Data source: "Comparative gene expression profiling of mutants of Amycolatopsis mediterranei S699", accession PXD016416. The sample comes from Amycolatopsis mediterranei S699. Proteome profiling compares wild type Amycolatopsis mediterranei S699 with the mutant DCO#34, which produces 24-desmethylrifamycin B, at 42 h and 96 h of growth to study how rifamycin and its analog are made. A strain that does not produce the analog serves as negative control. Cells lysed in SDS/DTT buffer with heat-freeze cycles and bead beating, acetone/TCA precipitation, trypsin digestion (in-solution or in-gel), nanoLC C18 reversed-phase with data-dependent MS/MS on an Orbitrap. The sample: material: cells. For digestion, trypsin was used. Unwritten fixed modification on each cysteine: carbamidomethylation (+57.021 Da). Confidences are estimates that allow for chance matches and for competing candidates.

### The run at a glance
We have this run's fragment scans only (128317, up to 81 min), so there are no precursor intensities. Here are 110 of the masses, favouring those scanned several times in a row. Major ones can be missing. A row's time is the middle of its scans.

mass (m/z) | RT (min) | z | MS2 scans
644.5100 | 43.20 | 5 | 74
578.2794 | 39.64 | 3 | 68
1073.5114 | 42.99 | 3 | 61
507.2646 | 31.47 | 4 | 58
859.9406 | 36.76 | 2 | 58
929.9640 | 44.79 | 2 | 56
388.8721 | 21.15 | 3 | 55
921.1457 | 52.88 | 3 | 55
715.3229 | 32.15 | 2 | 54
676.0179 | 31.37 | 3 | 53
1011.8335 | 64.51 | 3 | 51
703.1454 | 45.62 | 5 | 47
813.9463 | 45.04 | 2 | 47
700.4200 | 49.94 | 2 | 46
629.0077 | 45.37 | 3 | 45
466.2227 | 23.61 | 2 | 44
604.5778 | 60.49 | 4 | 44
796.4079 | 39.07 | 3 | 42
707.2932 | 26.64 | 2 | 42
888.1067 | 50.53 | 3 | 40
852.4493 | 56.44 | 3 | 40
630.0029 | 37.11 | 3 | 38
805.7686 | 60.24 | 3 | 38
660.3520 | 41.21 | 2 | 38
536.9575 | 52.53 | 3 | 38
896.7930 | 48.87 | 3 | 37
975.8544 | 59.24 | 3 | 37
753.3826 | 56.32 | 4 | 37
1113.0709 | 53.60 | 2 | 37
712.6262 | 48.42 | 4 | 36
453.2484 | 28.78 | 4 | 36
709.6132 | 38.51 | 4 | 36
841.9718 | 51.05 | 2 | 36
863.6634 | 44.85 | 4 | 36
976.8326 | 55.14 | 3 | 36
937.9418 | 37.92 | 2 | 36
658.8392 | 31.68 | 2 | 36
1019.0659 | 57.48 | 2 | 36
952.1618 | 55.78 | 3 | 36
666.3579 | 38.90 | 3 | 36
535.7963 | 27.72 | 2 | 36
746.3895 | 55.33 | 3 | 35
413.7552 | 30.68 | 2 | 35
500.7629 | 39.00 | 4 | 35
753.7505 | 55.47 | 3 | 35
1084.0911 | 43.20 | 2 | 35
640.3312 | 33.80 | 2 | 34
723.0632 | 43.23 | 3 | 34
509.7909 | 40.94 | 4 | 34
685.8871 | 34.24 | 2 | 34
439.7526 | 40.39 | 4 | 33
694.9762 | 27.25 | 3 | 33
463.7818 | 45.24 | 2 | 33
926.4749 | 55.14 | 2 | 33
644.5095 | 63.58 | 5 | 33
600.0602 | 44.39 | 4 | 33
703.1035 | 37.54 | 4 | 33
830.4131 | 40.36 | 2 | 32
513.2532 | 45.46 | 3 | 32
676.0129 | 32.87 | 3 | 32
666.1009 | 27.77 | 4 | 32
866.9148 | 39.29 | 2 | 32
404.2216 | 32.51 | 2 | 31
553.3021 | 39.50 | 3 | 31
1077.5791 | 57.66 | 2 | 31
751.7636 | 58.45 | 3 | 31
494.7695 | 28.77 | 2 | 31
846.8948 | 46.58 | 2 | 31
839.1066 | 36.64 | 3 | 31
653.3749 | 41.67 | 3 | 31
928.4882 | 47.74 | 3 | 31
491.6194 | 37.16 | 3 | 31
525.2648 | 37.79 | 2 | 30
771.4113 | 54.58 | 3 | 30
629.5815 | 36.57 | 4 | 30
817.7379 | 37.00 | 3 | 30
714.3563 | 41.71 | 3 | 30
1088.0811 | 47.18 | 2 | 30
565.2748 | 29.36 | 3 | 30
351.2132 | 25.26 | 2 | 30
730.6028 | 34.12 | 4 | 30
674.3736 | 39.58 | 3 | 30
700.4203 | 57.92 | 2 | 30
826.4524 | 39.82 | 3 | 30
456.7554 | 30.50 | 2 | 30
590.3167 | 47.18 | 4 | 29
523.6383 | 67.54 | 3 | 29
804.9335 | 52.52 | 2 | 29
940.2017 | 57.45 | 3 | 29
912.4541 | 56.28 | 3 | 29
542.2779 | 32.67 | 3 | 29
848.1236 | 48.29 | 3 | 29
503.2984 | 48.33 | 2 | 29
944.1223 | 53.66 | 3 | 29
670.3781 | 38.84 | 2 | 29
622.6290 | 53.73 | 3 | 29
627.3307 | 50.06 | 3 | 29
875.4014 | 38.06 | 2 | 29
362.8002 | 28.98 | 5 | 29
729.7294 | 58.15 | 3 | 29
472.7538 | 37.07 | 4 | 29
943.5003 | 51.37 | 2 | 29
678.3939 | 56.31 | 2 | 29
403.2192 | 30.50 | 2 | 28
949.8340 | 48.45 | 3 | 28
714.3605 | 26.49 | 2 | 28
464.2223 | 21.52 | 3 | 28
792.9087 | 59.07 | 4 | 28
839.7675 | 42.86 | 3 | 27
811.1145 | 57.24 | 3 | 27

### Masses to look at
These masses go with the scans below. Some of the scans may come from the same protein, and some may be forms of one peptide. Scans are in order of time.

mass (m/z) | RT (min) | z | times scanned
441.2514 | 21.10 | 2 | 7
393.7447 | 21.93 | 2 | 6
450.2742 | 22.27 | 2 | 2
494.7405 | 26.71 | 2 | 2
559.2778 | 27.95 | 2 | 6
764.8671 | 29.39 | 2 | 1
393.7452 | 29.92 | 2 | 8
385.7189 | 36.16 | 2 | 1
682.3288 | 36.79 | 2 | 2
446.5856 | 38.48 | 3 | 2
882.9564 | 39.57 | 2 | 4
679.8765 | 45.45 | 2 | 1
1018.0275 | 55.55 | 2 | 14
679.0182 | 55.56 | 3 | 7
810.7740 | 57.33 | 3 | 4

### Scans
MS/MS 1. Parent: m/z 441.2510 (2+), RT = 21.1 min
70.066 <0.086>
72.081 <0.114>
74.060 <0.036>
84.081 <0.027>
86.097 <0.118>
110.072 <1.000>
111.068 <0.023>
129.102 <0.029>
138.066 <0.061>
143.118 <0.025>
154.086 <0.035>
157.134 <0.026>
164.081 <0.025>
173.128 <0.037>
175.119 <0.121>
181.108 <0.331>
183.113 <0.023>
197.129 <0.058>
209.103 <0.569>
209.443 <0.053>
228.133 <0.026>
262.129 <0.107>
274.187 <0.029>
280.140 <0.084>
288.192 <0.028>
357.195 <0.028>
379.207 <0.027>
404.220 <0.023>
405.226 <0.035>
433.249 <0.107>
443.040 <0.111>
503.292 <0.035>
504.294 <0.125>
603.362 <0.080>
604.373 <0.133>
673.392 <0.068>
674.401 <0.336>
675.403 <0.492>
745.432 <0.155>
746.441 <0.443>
Candidate: HAAVVATGR - very high
Annotated peaks: imm. H (110.072), b2 (209.103), a2 (181.108), y1 (175.119), imm. V (72.081), b3-H2O (262.129), b3 (280.140), y7 (673.392), imm. T (74.060), y5 (503.292), b4 (379.207), y4 (404.220)

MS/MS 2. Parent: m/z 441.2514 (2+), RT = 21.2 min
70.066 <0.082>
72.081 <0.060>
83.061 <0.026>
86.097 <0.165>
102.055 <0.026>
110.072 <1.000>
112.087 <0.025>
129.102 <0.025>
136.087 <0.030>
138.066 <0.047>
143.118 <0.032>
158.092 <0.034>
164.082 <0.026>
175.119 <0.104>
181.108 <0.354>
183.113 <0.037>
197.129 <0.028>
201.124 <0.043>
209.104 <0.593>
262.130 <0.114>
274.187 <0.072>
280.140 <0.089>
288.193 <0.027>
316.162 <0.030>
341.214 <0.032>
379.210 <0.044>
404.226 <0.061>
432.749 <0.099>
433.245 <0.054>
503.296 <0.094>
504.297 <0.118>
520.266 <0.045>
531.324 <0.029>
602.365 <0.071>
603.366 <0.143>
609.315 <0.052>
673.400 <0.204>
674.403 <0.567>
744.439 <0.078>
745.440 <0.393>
The same precursor as scan 1 and at about the same time. Shared peaks include scan 1's b2, b3, b4, y1, y4, y5 and y7.
Candidate: HAAVVATGR - very high
Annotated peaks: imm. H (110.072), b2 (209.104), a2 (181.108), y7 (673.400), b3-H2O (262.130), y1 (175.119), y5 (503.296), b3 (280.140), y8 (744.439), y6 (602.365), y4 (404.226), imm. V (72.081), b4 (379.210), y1-NH3 (158.092), y3-NH3 (316.162), imm. R-NH3 (112.087)

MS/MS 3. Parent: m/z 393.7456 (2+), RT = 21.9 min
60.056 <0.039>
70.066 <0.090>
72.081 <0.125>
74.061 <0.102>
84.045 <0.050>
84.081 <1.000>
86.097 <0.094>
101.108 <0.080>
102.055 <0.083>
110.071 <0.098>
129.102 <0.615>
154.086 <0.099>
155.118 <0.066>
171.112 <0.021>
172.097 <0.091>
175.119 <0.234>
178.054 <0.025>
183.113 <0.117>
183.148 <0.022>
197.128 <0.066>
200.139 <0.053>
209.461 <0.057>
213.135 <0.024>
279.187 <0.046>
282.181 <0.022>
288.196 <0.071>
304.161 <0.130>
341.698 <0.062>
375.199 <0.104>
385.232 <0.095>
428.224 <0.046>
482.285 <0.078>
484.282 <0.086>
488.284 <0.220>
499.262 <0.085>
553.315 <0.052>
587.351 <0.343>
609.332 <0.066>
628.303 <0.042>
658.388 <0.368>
Candidate: KAVLAER - very high
Annotated peaks: imm. K-NH3 (84.081), y6 (658.388), y5 (587.351), y1 (175.119), y4 (488.284), y2 (304.161), imm. V (72.081), b2-NH3 (183.113), y3 (375.199), p-NH3++ (385.232), imm. L/I (86.097), imm. E (102.055), a1 (101.108), b2 (200.139), imm. E-H2O (84.045), b3-NH3 (282.181)
Likely also present: ARAEAEAGHIR (3+, m/z 394.21): b4 (428.224), y4 (482.285), b5 (499.262), b6 (628.303)

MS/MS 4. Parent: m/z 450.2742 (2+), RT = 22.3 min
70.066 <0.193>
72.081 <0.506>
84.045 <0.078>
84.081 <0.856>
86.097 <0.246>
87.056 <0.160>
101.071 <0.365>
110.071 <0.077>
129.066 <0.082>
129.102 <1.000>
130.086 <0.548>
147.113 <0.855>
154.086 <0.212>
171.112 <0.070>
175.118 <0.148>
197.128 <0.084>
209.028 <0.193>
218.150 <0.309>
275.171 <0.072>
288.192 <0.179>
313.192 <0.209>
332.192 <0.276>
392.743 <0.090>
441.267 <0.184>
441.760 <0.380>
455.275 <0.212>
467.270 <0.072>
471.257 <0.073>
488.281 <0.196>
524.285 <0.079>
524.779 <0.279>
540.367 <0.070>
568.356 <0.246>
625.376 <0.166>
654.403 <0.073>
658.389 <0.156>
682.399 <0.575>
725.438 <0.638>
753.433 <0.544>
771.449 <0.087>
Candidate: RVQALGGAK - very high
Annotated peaks: y1-H2O (129.102), imm. K-NH3 (84.081), y1 (147.113), a8 (725.438), b7 (682.399), y1-NH3 (130.086), b8 (753.433), imm. V (72.081), p-NH3++ (441.760), imm. Q (101.071), y2 (218.150), y4 (332.192), imm. L/I (86.097), b5 (568.356), b4 (455.275), b6++ (313.192), p-H2O++ (441.267), b6 (625.376), internal GA (129.066), imm. Q-NH3 (84.045), a7 (654.403), y3 (275.171), internal LG (171.112)

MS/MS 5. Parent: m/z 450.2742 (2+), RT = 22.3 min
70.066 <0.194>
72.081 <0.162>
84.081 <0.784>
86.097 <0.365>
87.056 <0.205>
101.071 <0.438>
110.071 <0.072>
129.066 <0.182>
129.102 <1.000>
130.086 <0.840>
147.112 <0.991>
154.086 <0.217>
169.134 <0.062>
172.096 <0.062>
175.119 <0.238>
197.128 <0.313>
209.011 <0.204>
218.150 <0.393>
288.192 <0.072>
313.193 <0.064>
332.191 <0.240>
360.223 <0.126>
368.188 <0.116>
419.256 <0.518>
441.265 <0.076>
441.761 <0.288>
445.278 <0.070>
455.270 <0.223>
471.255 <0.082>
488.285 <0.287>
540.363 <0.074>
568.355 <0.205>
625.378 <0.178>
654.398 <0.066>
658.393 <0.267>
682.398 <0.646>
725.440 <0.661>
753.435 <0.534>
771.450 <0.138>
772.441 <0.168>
The same precursor as scan 4 and at about the same time. Shared peaks include scan 4's b5, b6, b6++, b7, b8, y1, y2 and y4.
Candidate: RVQALGGAK - very high
Annotated peaks: y1-H2O (129.102), y1 (147.112), y1-NH3 (130.086), imm. K-NH3 (84.081), a8 (725.440), b7 (682.398), b8 (753.435), imm. Q (101.071), y2 (218.150), imm. L/I (86.097), p-NH3++ (441.761), y4 (332.191), b4 (455.270), b5 (568.355), internal GA (129.066), b6 (625.378), imm. V (72.081), p-H2O++ (441.265), a5 (540.363), y5 (445.278), b6++ (313.193)

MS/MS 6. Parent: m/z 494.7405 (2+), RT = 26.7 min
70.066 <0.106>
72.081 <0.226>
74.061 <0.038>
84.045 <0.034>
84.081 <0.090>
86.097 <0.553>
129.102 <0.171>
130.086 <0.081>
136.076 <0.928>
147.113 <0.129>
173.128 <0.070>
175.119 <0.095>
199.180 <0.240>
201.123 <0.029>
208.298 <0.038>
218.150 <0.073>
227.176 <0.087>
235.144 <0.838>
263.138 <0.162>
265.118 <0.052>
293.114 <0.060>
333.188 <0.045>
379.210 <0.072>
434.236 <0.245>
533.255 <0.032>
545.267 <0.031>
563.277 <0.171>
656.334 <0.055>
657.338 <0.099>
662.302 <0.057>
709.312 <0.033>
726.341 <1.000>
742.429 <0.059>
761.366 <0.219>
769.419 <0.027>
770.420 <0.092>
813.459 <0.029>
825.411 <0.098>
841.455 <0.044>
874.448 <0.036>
Candidate: YVYETGTR - very high
Annotated peaks: y6 (726.341), imm. Y (136.076), a2 (235.144), y4 (434.236), imm. V (72.081), y5 (563.277), b2 (263.138), y7 (825.411), y1 (175.119), internal YE (293.114), internal YE-CO (265.118), y3 (333.188), imm. T (74.061), imm. E-H2O (84.045), y6-NH3 (709.312), y5-H2O (545.267)

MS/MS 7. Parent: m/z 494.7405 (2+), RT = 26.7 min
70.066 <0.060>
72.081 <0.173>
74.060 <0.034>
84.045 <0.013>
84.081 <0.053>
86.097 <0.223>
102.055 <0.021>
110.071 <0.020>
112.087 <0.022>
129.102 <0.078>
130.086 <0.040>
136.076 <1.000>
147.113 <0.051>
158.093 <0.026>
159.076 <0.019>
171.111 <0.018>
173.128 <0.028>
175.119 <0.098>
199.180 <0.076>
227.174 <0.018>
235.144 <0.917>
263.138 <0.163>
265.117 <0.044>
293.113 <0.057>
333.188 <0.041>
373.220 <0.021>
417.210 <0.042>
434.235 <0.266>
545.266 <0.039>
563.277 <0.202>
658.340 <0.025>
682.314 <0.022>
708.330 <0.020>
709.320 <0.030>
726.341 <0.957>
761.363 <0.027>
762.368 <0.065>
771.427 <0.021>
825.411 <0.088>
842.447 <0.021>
Same precursor as scan 6 and at about the same time. Recurring here: scan 6's b2, y1, y3, y4, y5, y6 and y7.
Candidate: YVYETGTR - very high
Annotated peaks: imm. Y (136.076), y6 (726.341), a2 (235.144), y4 (434.235), y5 (563.277), imm. V (72.081), b2 (263.138), y1 (175.119), y7 (825.411), internal YE (293.113), internal YE-CO (265.117), y4-NH3 (417.210), y3 (333.188), y5-H2O (545.266), imm. T (74.060), y6-NH3 (709.320), y1-NH3 (158.093), imm. R-NH3 (112.087), imm. E (102.055), y6-H2O (708.330), internal TG (159.076), imm. E-H2O (84.045)

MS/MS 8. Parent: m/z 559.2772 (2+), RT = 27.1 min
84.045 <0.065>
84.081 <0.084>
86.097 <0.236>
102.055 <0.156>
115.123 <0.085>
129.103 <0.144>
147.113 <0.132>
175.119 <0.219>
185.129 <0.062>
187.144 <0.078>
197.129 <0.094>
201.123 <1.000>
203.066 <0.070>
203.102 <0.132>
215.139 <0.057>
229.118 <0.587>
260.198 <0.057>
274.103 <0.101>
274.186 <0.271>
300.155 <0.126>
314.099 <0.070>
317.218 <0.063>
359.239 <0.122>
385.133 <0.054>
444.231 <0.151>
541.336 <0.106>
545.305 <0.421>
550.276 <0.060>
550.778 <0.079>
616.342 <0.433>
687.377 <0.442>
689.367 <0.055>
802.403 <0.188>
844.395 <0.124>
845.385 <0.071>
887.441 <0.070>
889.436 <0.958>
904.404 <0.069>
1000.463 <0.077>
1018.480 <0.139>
Candidate: VESDAAGEIAR - very high
Annotated peaks: a2 (201.123), y9 (889.436), b2 (229.118), y7 (687.377), y6 (616.342), y5 (545.305), imm. L/I (86.097), y1 (175.119), y8 (802.403), imm. E (102.055), y10 (1018.480), internal GEI (300.155), y3 (359.239), internal SDA (274.103), p-H2O++ isotope (550.778), y10-H2O (1000.463), internal SD (203.066), imm. E-H2O (84.045), internal IA (185.129), p-H2O++ (550.276)

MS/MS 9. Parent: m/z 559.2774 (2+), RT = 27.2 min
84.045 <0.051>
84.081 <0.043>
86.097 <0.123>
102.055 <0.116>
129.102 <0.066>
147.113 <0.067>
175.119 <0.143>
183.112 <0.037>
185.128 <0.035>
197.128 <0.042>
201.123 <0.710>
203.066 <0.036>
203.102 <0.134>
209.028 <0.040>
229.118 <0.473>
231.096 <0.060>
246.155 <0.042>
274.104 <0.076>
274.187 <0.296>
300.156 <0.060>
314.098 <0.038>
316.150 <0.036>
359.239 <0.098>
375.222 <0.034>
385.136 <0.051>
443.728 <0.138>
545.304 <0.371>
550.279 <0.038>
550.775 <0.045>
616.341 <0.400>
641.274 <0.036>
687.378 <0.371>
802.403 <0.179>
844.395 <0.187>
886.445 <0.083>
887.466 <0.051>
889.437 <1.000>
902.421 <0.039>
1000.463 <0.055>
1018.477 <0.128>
The same precursor as scan 8 and at about the same time. Shared peaks include that scan's y1, y3, y5, y6, y7, y8, y9 and y10.
Candidate: VESDAAGEIAR - very high
Annotated peaks: y9 (889.437), a2 (201.123), b2 (229.118), y6 (616.341), y7 (687.378), y5 (545.304), y8 (802.403), y1 (175.119), y10 (1018.477), imm. L/I (86.097), imm. E (102.055), y3 (359.239), internal SDA (274.104), internal GEI (300.156), y10-H2O (1000.463), imm. E-H2O (84.045), y2 (246.155), b3 (316.150), internal SD (203.066), internal IA (185.128)

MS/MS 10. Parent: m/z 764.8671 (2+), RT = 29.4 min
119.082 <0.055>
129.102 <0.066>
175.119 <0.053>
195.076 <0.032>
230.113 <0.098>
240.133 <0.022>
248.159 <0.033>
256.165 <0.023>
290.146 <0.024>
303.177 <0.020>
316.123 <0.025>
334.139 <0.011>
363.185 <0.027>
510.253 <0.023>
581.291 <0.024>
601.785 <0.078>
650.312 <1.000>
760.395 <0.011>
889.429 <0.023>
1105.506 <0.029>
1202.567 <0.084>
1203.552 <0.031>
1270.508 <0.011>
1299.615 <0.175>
Candidate: TQPPSEENTLEGAR - very high
Annotated peaks: y12++ (650.312), y12 (1299.615), b2 (230.113), y11 (1202.567), y11++ (601.785), y1 (175.119), y10 (1105.506), y8 (889.429), y3 (303.177), y7 (760.395)

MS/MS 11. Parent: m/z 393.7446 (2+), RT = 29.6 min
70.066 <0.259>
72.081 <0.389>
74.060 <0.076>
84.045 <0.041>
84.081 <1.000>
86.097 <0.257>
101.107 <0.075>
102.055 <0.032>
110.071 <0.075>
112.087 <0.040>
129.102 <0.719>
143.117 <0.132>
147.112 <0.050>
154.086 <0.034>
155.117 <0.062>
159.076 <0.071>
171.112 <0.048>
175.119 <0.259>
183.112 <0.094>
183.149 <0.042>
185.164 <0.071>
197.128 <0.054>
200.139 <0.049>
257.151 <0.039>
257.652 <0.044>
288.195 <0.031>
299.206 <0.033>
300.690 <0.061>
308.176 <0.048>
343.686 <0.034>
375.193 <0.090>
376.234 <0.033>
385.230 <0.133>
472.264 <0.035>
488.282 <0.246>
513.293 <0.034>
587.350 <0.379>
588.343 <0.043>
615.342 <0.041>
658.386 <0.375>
Same precursor as scan 3, but 8 min later. Recurring here: scan 3's b2, y1, y4, y5 and y6.
Candidate: KAVLAER - very high
Annotated peaks: imm. K-NH3 (84.081), imm. V (72.081), y5 (587.350), y6 (658.386), y1 (175.119), imm. L/I (86.097), y4 (488.282), p-NH3++ (385.230), internal AV-CO (143.117), b2-NH3 (183.112), a1 (101.107), b2 (200.139), internal AV (171.112), imm. E-H2O (84.045), imm. R-NH3 (112.087), b3 (299.206), imm. E (102.055)

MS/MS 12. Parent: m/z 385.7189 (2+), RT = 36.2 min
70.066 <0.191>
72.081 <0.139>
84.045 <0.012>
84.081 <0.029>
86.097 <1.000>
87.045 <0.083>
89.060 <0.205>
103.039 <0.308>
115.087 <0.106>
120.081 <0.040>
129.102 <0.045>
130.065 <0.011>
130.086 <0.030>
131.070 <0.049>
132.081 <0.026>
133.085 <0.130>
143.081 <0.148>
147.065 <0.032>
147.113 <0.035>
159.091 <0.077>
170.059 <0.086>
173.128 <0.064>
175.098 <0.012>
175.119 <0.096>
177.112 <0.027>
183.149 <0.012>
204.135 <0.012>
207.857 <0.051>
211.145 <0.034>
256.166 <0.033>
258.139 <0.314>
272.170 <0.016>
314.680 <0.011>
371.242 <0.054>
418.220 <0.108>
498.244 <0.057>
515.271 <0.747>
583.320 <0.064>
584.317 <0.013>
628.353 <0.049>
Candidate: AALPGWR - very high
Annotated peaks: imm. L/I (86.097), y4 (515.271), y4++ (258.139), imm. P (70.066), b2 (143.081), y3 (418.220), a2 (115.087), y1 (175.119), imm. W (159.091), y4-NH3 (498.244), y5 (628.353), internal LP (211.145), b3 (256.166), internal LP-CO (183.149), y5++ (314.680)

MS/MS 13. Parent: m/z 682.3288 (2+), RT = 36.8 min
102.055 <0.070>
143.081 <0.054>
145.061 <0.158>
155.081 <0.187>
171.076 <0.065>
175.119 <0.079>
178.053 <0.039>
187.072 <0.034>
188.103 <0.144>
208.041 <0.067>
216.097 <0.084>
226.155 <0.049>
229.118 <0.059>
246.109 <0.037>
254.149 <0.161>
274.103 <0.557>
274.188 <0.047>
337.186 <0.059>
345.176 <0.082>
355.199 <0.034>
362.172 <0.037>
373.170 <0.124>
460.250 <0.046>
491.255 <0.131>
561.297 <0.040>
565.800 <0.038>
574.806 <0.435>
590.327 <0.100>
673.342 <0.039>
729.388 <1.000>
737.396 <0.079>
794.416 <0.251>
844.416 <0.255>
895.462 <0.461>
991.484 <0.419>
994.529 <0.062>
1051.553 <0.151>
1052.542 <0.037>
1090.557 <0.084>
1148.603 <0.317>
Candidate: SGEVFDPATGEVR - very high
Annotated peaks: y7 (729.388), b3 (274.103), y9 (991.484), y8 (844.416), b2 (145.061), b4 (373.170), y10 (1090.557), a4 (345.176), y1 (175.119), imm. E (102.055), internal EV (229.118), y2 (274.188), y4 (460.250), y5 (561.297), a3 (246.109), internal VFD (362.172), internal GE (187.072)

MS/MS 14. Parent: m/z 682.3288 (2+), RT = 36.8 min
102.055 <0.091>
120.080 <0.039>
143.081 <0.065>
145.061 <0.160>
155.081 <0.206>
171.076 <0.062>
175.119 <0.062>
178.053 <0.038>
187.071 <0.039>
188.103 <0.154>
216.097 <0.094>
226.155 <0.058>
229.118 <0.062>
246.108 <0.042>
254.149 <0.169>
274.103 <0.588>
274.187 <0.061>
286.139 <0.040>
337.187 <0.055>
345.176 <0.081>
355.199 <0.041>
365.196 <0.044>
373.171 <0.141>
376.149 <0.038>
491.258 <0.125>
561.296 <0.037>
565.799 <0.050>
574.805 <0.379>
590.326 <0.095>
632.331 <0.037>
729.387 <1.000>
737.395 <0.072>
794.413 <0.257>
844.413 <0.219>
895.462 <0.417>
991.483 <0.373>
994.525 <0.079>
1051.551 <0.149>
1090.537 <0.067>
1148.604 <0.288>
Same precursor as scan 13 and at about the same time. The peaks in common include scan 13's b3, b4, y1, y2, y5, y7, y8 and y9.
Candidate: SGEVFDPATGEVR - very high
Annotated peaks: y7 (729.387), b3 (274.103), y9 (991.483), y8 (844.413), b2 (145.061), b4 (373.171), imm. E (102.055), a4 (345.176), y1 (175.119), internal EV (229.118), y2 (274.187), y7++ (365.196), a3 (246.108), internal GEV (286.139), imm. F (120.080), internal GE (187.071), y5 (561.296), y6 (632.331)

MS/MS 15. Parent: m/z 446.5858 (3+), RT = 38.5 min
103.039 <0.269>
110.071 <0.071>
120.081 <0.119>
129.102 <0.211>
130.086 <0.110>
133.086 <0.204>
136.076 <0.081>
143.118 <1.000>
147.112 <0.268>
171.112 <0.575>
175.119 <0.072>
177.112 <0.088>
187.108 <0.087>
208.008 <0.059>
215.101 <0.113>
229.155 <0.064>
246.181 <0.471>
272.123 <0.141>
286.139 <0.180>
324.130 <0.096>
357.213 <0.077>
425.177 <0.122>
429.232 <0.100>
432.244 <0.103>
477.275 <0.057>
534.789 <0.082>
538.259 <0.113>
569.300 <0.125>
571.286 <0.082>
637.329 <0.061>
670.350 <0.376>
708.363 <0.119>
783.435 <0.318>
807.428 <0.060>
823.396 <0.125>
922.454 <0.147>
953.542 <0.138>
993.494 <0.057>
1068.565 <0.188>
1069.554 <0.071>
Candidate: VAVDGLLTHADVK - very high
Annotated peaks: a2 (143.118), b2 (171.112), y2 (246.181), y6 (670.350), y7 (783.435), y1 (147.112), y1-H2O (129.102), y10 (1068.565), internal AVD (286.139), internal VDG (272.123), y9 (953.542), y5 (569.300), internal THAD (425.177), internal VD (215.101), y1-NH3 (130.086), y4 (432.244), internal HAD (324.130), internal VD-CO (187.108), y10++ (534.789), imm. H (110.071), y2-NH3 (229.155), y9++ (477.275)

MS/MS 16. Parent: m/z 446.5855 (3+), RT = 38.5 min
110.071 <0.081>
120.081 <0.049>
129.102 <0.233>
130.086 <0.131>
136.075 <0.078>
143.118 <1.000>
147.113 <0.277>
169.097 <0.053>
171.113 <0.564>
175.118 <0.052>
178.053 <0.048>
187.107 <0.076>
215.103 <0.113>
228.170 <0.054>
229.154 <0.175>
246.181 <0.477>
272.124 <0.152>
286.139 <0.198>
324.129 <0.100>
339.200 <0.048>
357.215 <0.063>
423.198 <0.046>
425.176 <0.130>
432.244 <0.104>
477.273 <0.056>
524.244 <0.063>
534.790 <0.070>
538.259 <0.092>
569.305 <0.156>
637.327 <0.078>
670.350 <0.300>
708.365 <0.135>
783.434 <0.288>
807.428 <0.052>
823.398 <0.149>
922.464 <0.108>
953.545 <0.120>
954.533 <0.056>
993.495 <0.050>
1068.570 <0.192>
The same precursor as scan 15 and at about the same time. Recurring here: that scan's y4, y5, y6, y7, y9, y9++, y10 and y10++.
Candidate: VAVDGLLTHADVK - very high
Annotated peaks: a2 (143.118), b2 (171.113), y2 (246.181), y6 (670.350), y7 (783.434), y1 (147.113), y1-H2O (129.102), internal AVD (286.139), y10 (1068.570), y2-NH3 (229.154), y5 (569.305), internal VDG (272.124), y1-NH3 (130.086), internal THAD (425.176), y9 (953.545), internal VD (215.103), y4 (432.244), internal HAD (324.129), imm. H (110.071), internal VD-CO (187.107), y10++ (534.790), y9++ (477.273), y2-H2O (228.170), internal HADV (423.198)

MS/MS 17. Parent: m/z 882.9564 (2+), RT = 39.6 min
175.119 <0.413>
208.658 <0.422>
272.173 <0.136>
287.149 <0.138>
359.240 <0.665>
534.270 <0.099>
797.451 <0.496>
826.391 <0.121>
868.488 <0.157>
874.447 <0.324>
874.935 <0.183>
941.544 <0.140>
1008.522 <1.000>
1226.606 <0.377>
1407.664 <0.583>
Candidate: not identified

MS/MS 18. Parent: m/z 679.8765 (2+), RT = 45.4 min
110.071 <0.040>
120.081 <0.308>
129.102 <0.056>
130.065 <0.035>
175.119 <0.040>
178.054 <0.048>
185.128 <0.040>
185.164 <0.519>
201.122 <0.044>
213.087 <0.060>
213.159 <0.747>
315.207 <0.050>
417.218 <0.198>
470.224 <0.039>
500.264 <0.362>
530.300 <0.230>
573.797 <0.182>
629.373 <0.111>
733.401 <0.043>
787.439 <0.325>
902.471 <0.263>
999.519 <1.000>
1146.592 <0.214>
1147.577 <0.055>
Candidate: VIFPDGTVLGAGGR - very high
Annotated peaks: y11 (999.519), b2 (213.159), a2 (185.164), y11++ (500.264), y9 (787.439), imm. F (120.081), y10 (902.471), y6 (530.300), y12 (1146.592), y5 (417.218), y12++ (573.797), y7 (629.373), internal PD (213.087), internal TV (201.122), y1 (175.119), internal PDGTV (470.224)

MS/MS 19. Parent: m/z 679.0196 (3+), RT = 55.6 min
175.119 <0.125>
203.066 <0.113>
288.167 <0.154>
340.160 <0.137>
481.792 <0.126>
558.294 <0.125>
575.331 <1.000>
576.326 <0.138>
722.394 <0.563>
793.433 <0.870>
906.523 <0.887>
Candidate: SDFPNQINNVLAFPGVFR - high
Annotated peaks: y5 (575.331), y8 (906.523), y7 (793.433), y6 (722.394), y5++ (288.167), internal PNQ (340.160), y5-NH3 (558.294), y1 (175.119), b2 (203.066)

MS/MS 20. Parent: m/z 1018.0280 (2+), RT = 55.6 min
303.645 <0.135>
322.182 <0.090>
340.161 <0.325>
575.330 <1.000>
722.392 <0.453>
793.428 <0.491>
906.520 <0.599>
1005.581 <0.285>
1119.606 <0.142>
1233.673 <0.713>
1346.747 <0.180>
The same neutral mass as scan 19, in a different charge state and at about the same time. Shared peaks include that scan's y5, y6, y7 and y8.
Candidate: SDFPNQINNVLAFPGVFR - high
Annotated peaks: y5 (575.330), y11 (1233.673), y8 (906.520), y7 (793.428), y6 (722.392), internal PNQ (340.161), y9 (1005.581), y12 (1346.747), y10 (1119.606), y2 (322.182)

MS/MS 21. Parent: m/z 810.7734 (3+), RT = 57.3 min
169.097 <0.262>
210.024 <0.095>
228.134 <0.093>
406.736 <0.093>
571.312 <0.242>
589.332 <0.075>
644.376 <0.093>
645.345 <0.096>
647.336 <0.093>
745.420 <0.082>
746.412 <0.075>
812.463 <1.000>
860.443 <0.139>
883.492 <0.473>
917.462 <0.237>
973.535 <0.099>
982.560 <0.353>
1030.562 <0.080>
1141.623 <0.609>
Candidate: LNASFIVPSVFDSAVAPAVAEAVR - high
Annotated peaks: y8 (812.463), y9 (883.492), y10 (982.560), internal AP (169.097), y8++ (406.736), b2 (228.134), y6 (644.376), b7 (745.420)
Likely also present: LYQLAAAGELLFPAINVNDAVTK (3+, m/z 811.11): b5 (589.332), y6 (647.336), y8 (860.443), y9 (973.535), b10 (1030.562), y11 (1141.623)

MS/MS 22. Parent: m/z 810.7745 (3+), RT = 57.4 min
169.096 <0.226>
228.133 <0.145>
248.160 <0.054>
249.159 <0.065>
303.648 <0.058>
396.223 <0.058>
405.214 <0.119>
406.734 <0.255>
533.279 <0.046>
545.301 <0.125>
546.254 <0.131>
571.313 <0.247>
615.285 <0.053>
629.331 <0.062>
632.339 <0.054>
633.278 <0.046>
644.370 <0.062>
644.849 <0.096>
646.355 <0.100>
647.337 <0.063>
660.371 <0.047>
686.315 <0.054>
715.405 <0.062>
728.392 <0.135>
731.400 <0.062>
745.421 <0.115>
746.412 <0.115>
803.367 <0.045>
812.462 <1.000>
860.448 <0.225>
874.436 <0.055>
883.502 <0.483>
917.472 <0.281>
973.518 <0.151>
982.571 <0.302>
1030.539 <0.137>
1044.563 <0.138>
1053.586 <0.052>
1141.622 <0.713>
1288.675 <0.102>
The same precursor as scan 21 and at about the same time. The peaks in common include that scan's b2, b7, y6, y8, y8++, y9 and y10.
Candidate: LNASFIVPSVFDSAVAPAVAEAVR - high
Annotated peaks: y8 (812.462), y9 (883.502), y10 (982.571), y8++ (406.734), internal AP (169.096), b2 (228.133), b7-NH3 (728.392), internal PSVFD (546.254), y5 (545.301), b7 (745.421), b6 (646.355), y7 (715.405), y6 (644.370), b6-NH3 (629.331), y11 (1053.586), b5 (533.279)
Likely also present: LYQLAAAGELLFPAINVNDAVTK (3+, m/z 811.11): y2 (248.160), b3 (405.214), y6 (647.337), b6 (660.371), y8 (860.448), b9 (917.472), y10 (1044.563), y11 (1141.622)

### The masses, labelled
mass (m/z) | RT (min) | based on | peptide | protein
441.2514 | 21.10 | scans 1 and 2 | HAAVVATGR | Malic enzyme (A0A9R0UDR4)
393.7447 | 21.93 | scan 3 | KAVLAER | Malic enzyme (A0A9R0UDR4)
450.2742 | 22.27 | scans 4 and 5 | RVQALGGAK | methylmalonate-semialdehyde dehydrogenase (CoA acylating) (A0A9R0P2Q7)
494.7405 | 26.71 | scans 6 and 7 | YVYETGTR | methylmalonate-semialdehyde dehydrogenase (CoA acylating) (A0A9R0P2Q7)
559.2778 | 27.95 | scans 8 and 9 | VESDAAGEIAR | methylmalonate-semialdehyde dehydrogenase (CoA acylating) (A0A9R0P2Q7)
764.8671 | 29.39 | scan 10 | TQPPSEENTLEGAR | Cyclopropane-fatty-acyl-phospholipid synthase (A0A9R0NVJ9)
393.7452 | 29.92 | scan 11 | KAVLAER | Malic enzyme (A0A9R0UDR4)
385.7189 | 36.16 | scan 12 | AALPGWR | methylmalonate-semialdehyde dehydrogenase (CoA acylating) (A0A9R0P2Q7)
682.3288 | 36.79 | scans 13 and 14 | SGEVFDPATGEVR | methylmalonate-semialdehyde dehydrogenase (CoA acylating) (A0A9R0P2Q7)
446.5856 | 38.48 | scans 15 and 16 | VAVDGLLTHADVK | methylmalonate-semialdehyde dehydrogenase (CoA acylating) (A0A9R0P2Q7)
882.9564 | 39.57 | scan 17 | unknown | -
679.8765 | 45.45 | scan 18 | VIFPDGTVLGAGGR | Cyclopropane-fatty-acyl-phospholipid synthase (A0A9R0NVJ9)
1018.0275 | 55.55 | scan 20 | SDFPNQINNVLAFPGVFR | Malic enzyme (A0A9R0UDR4)
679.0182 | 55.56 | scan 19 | SDFPNQINNVLAFPGVFR | Malic enzyme (A0A9R0UDR4)
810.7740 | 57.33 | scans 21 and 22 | LNASFIVPSVFDSAVAPAVAEAVR | Malic enzyme (A0A9R0UDR4)

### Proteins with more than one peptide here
- Scans 1, 2, 3, 11, 19, 20, 21 and 22: 4 peptides of Malic enzyme (RAM_43745, A0A9R0UDR4). These scans cover residues 375-401 and 432-462 of its 462 residues.
- Scans 4, 5, 6, 7, 8, 9, 12, 13, 14, 15 and 16: 6 peptides of methylmalonate-semialdehyde dehydrogenase (CoA acylating) (RAM_34045, A0A9R0P2Q7). These scans cover residues 21-33, 53-59, 95-105, 208-220, 233-240 and 244-252 of its 496 residues.
- Scans 10 and 18: 2 peptides of Cyclopropane-fatty-acyl-phospholipid synthase (RAM_14590, A0A9R0NVJ9). These scans cover residues 52-65 and 133-146 of its 418 residues.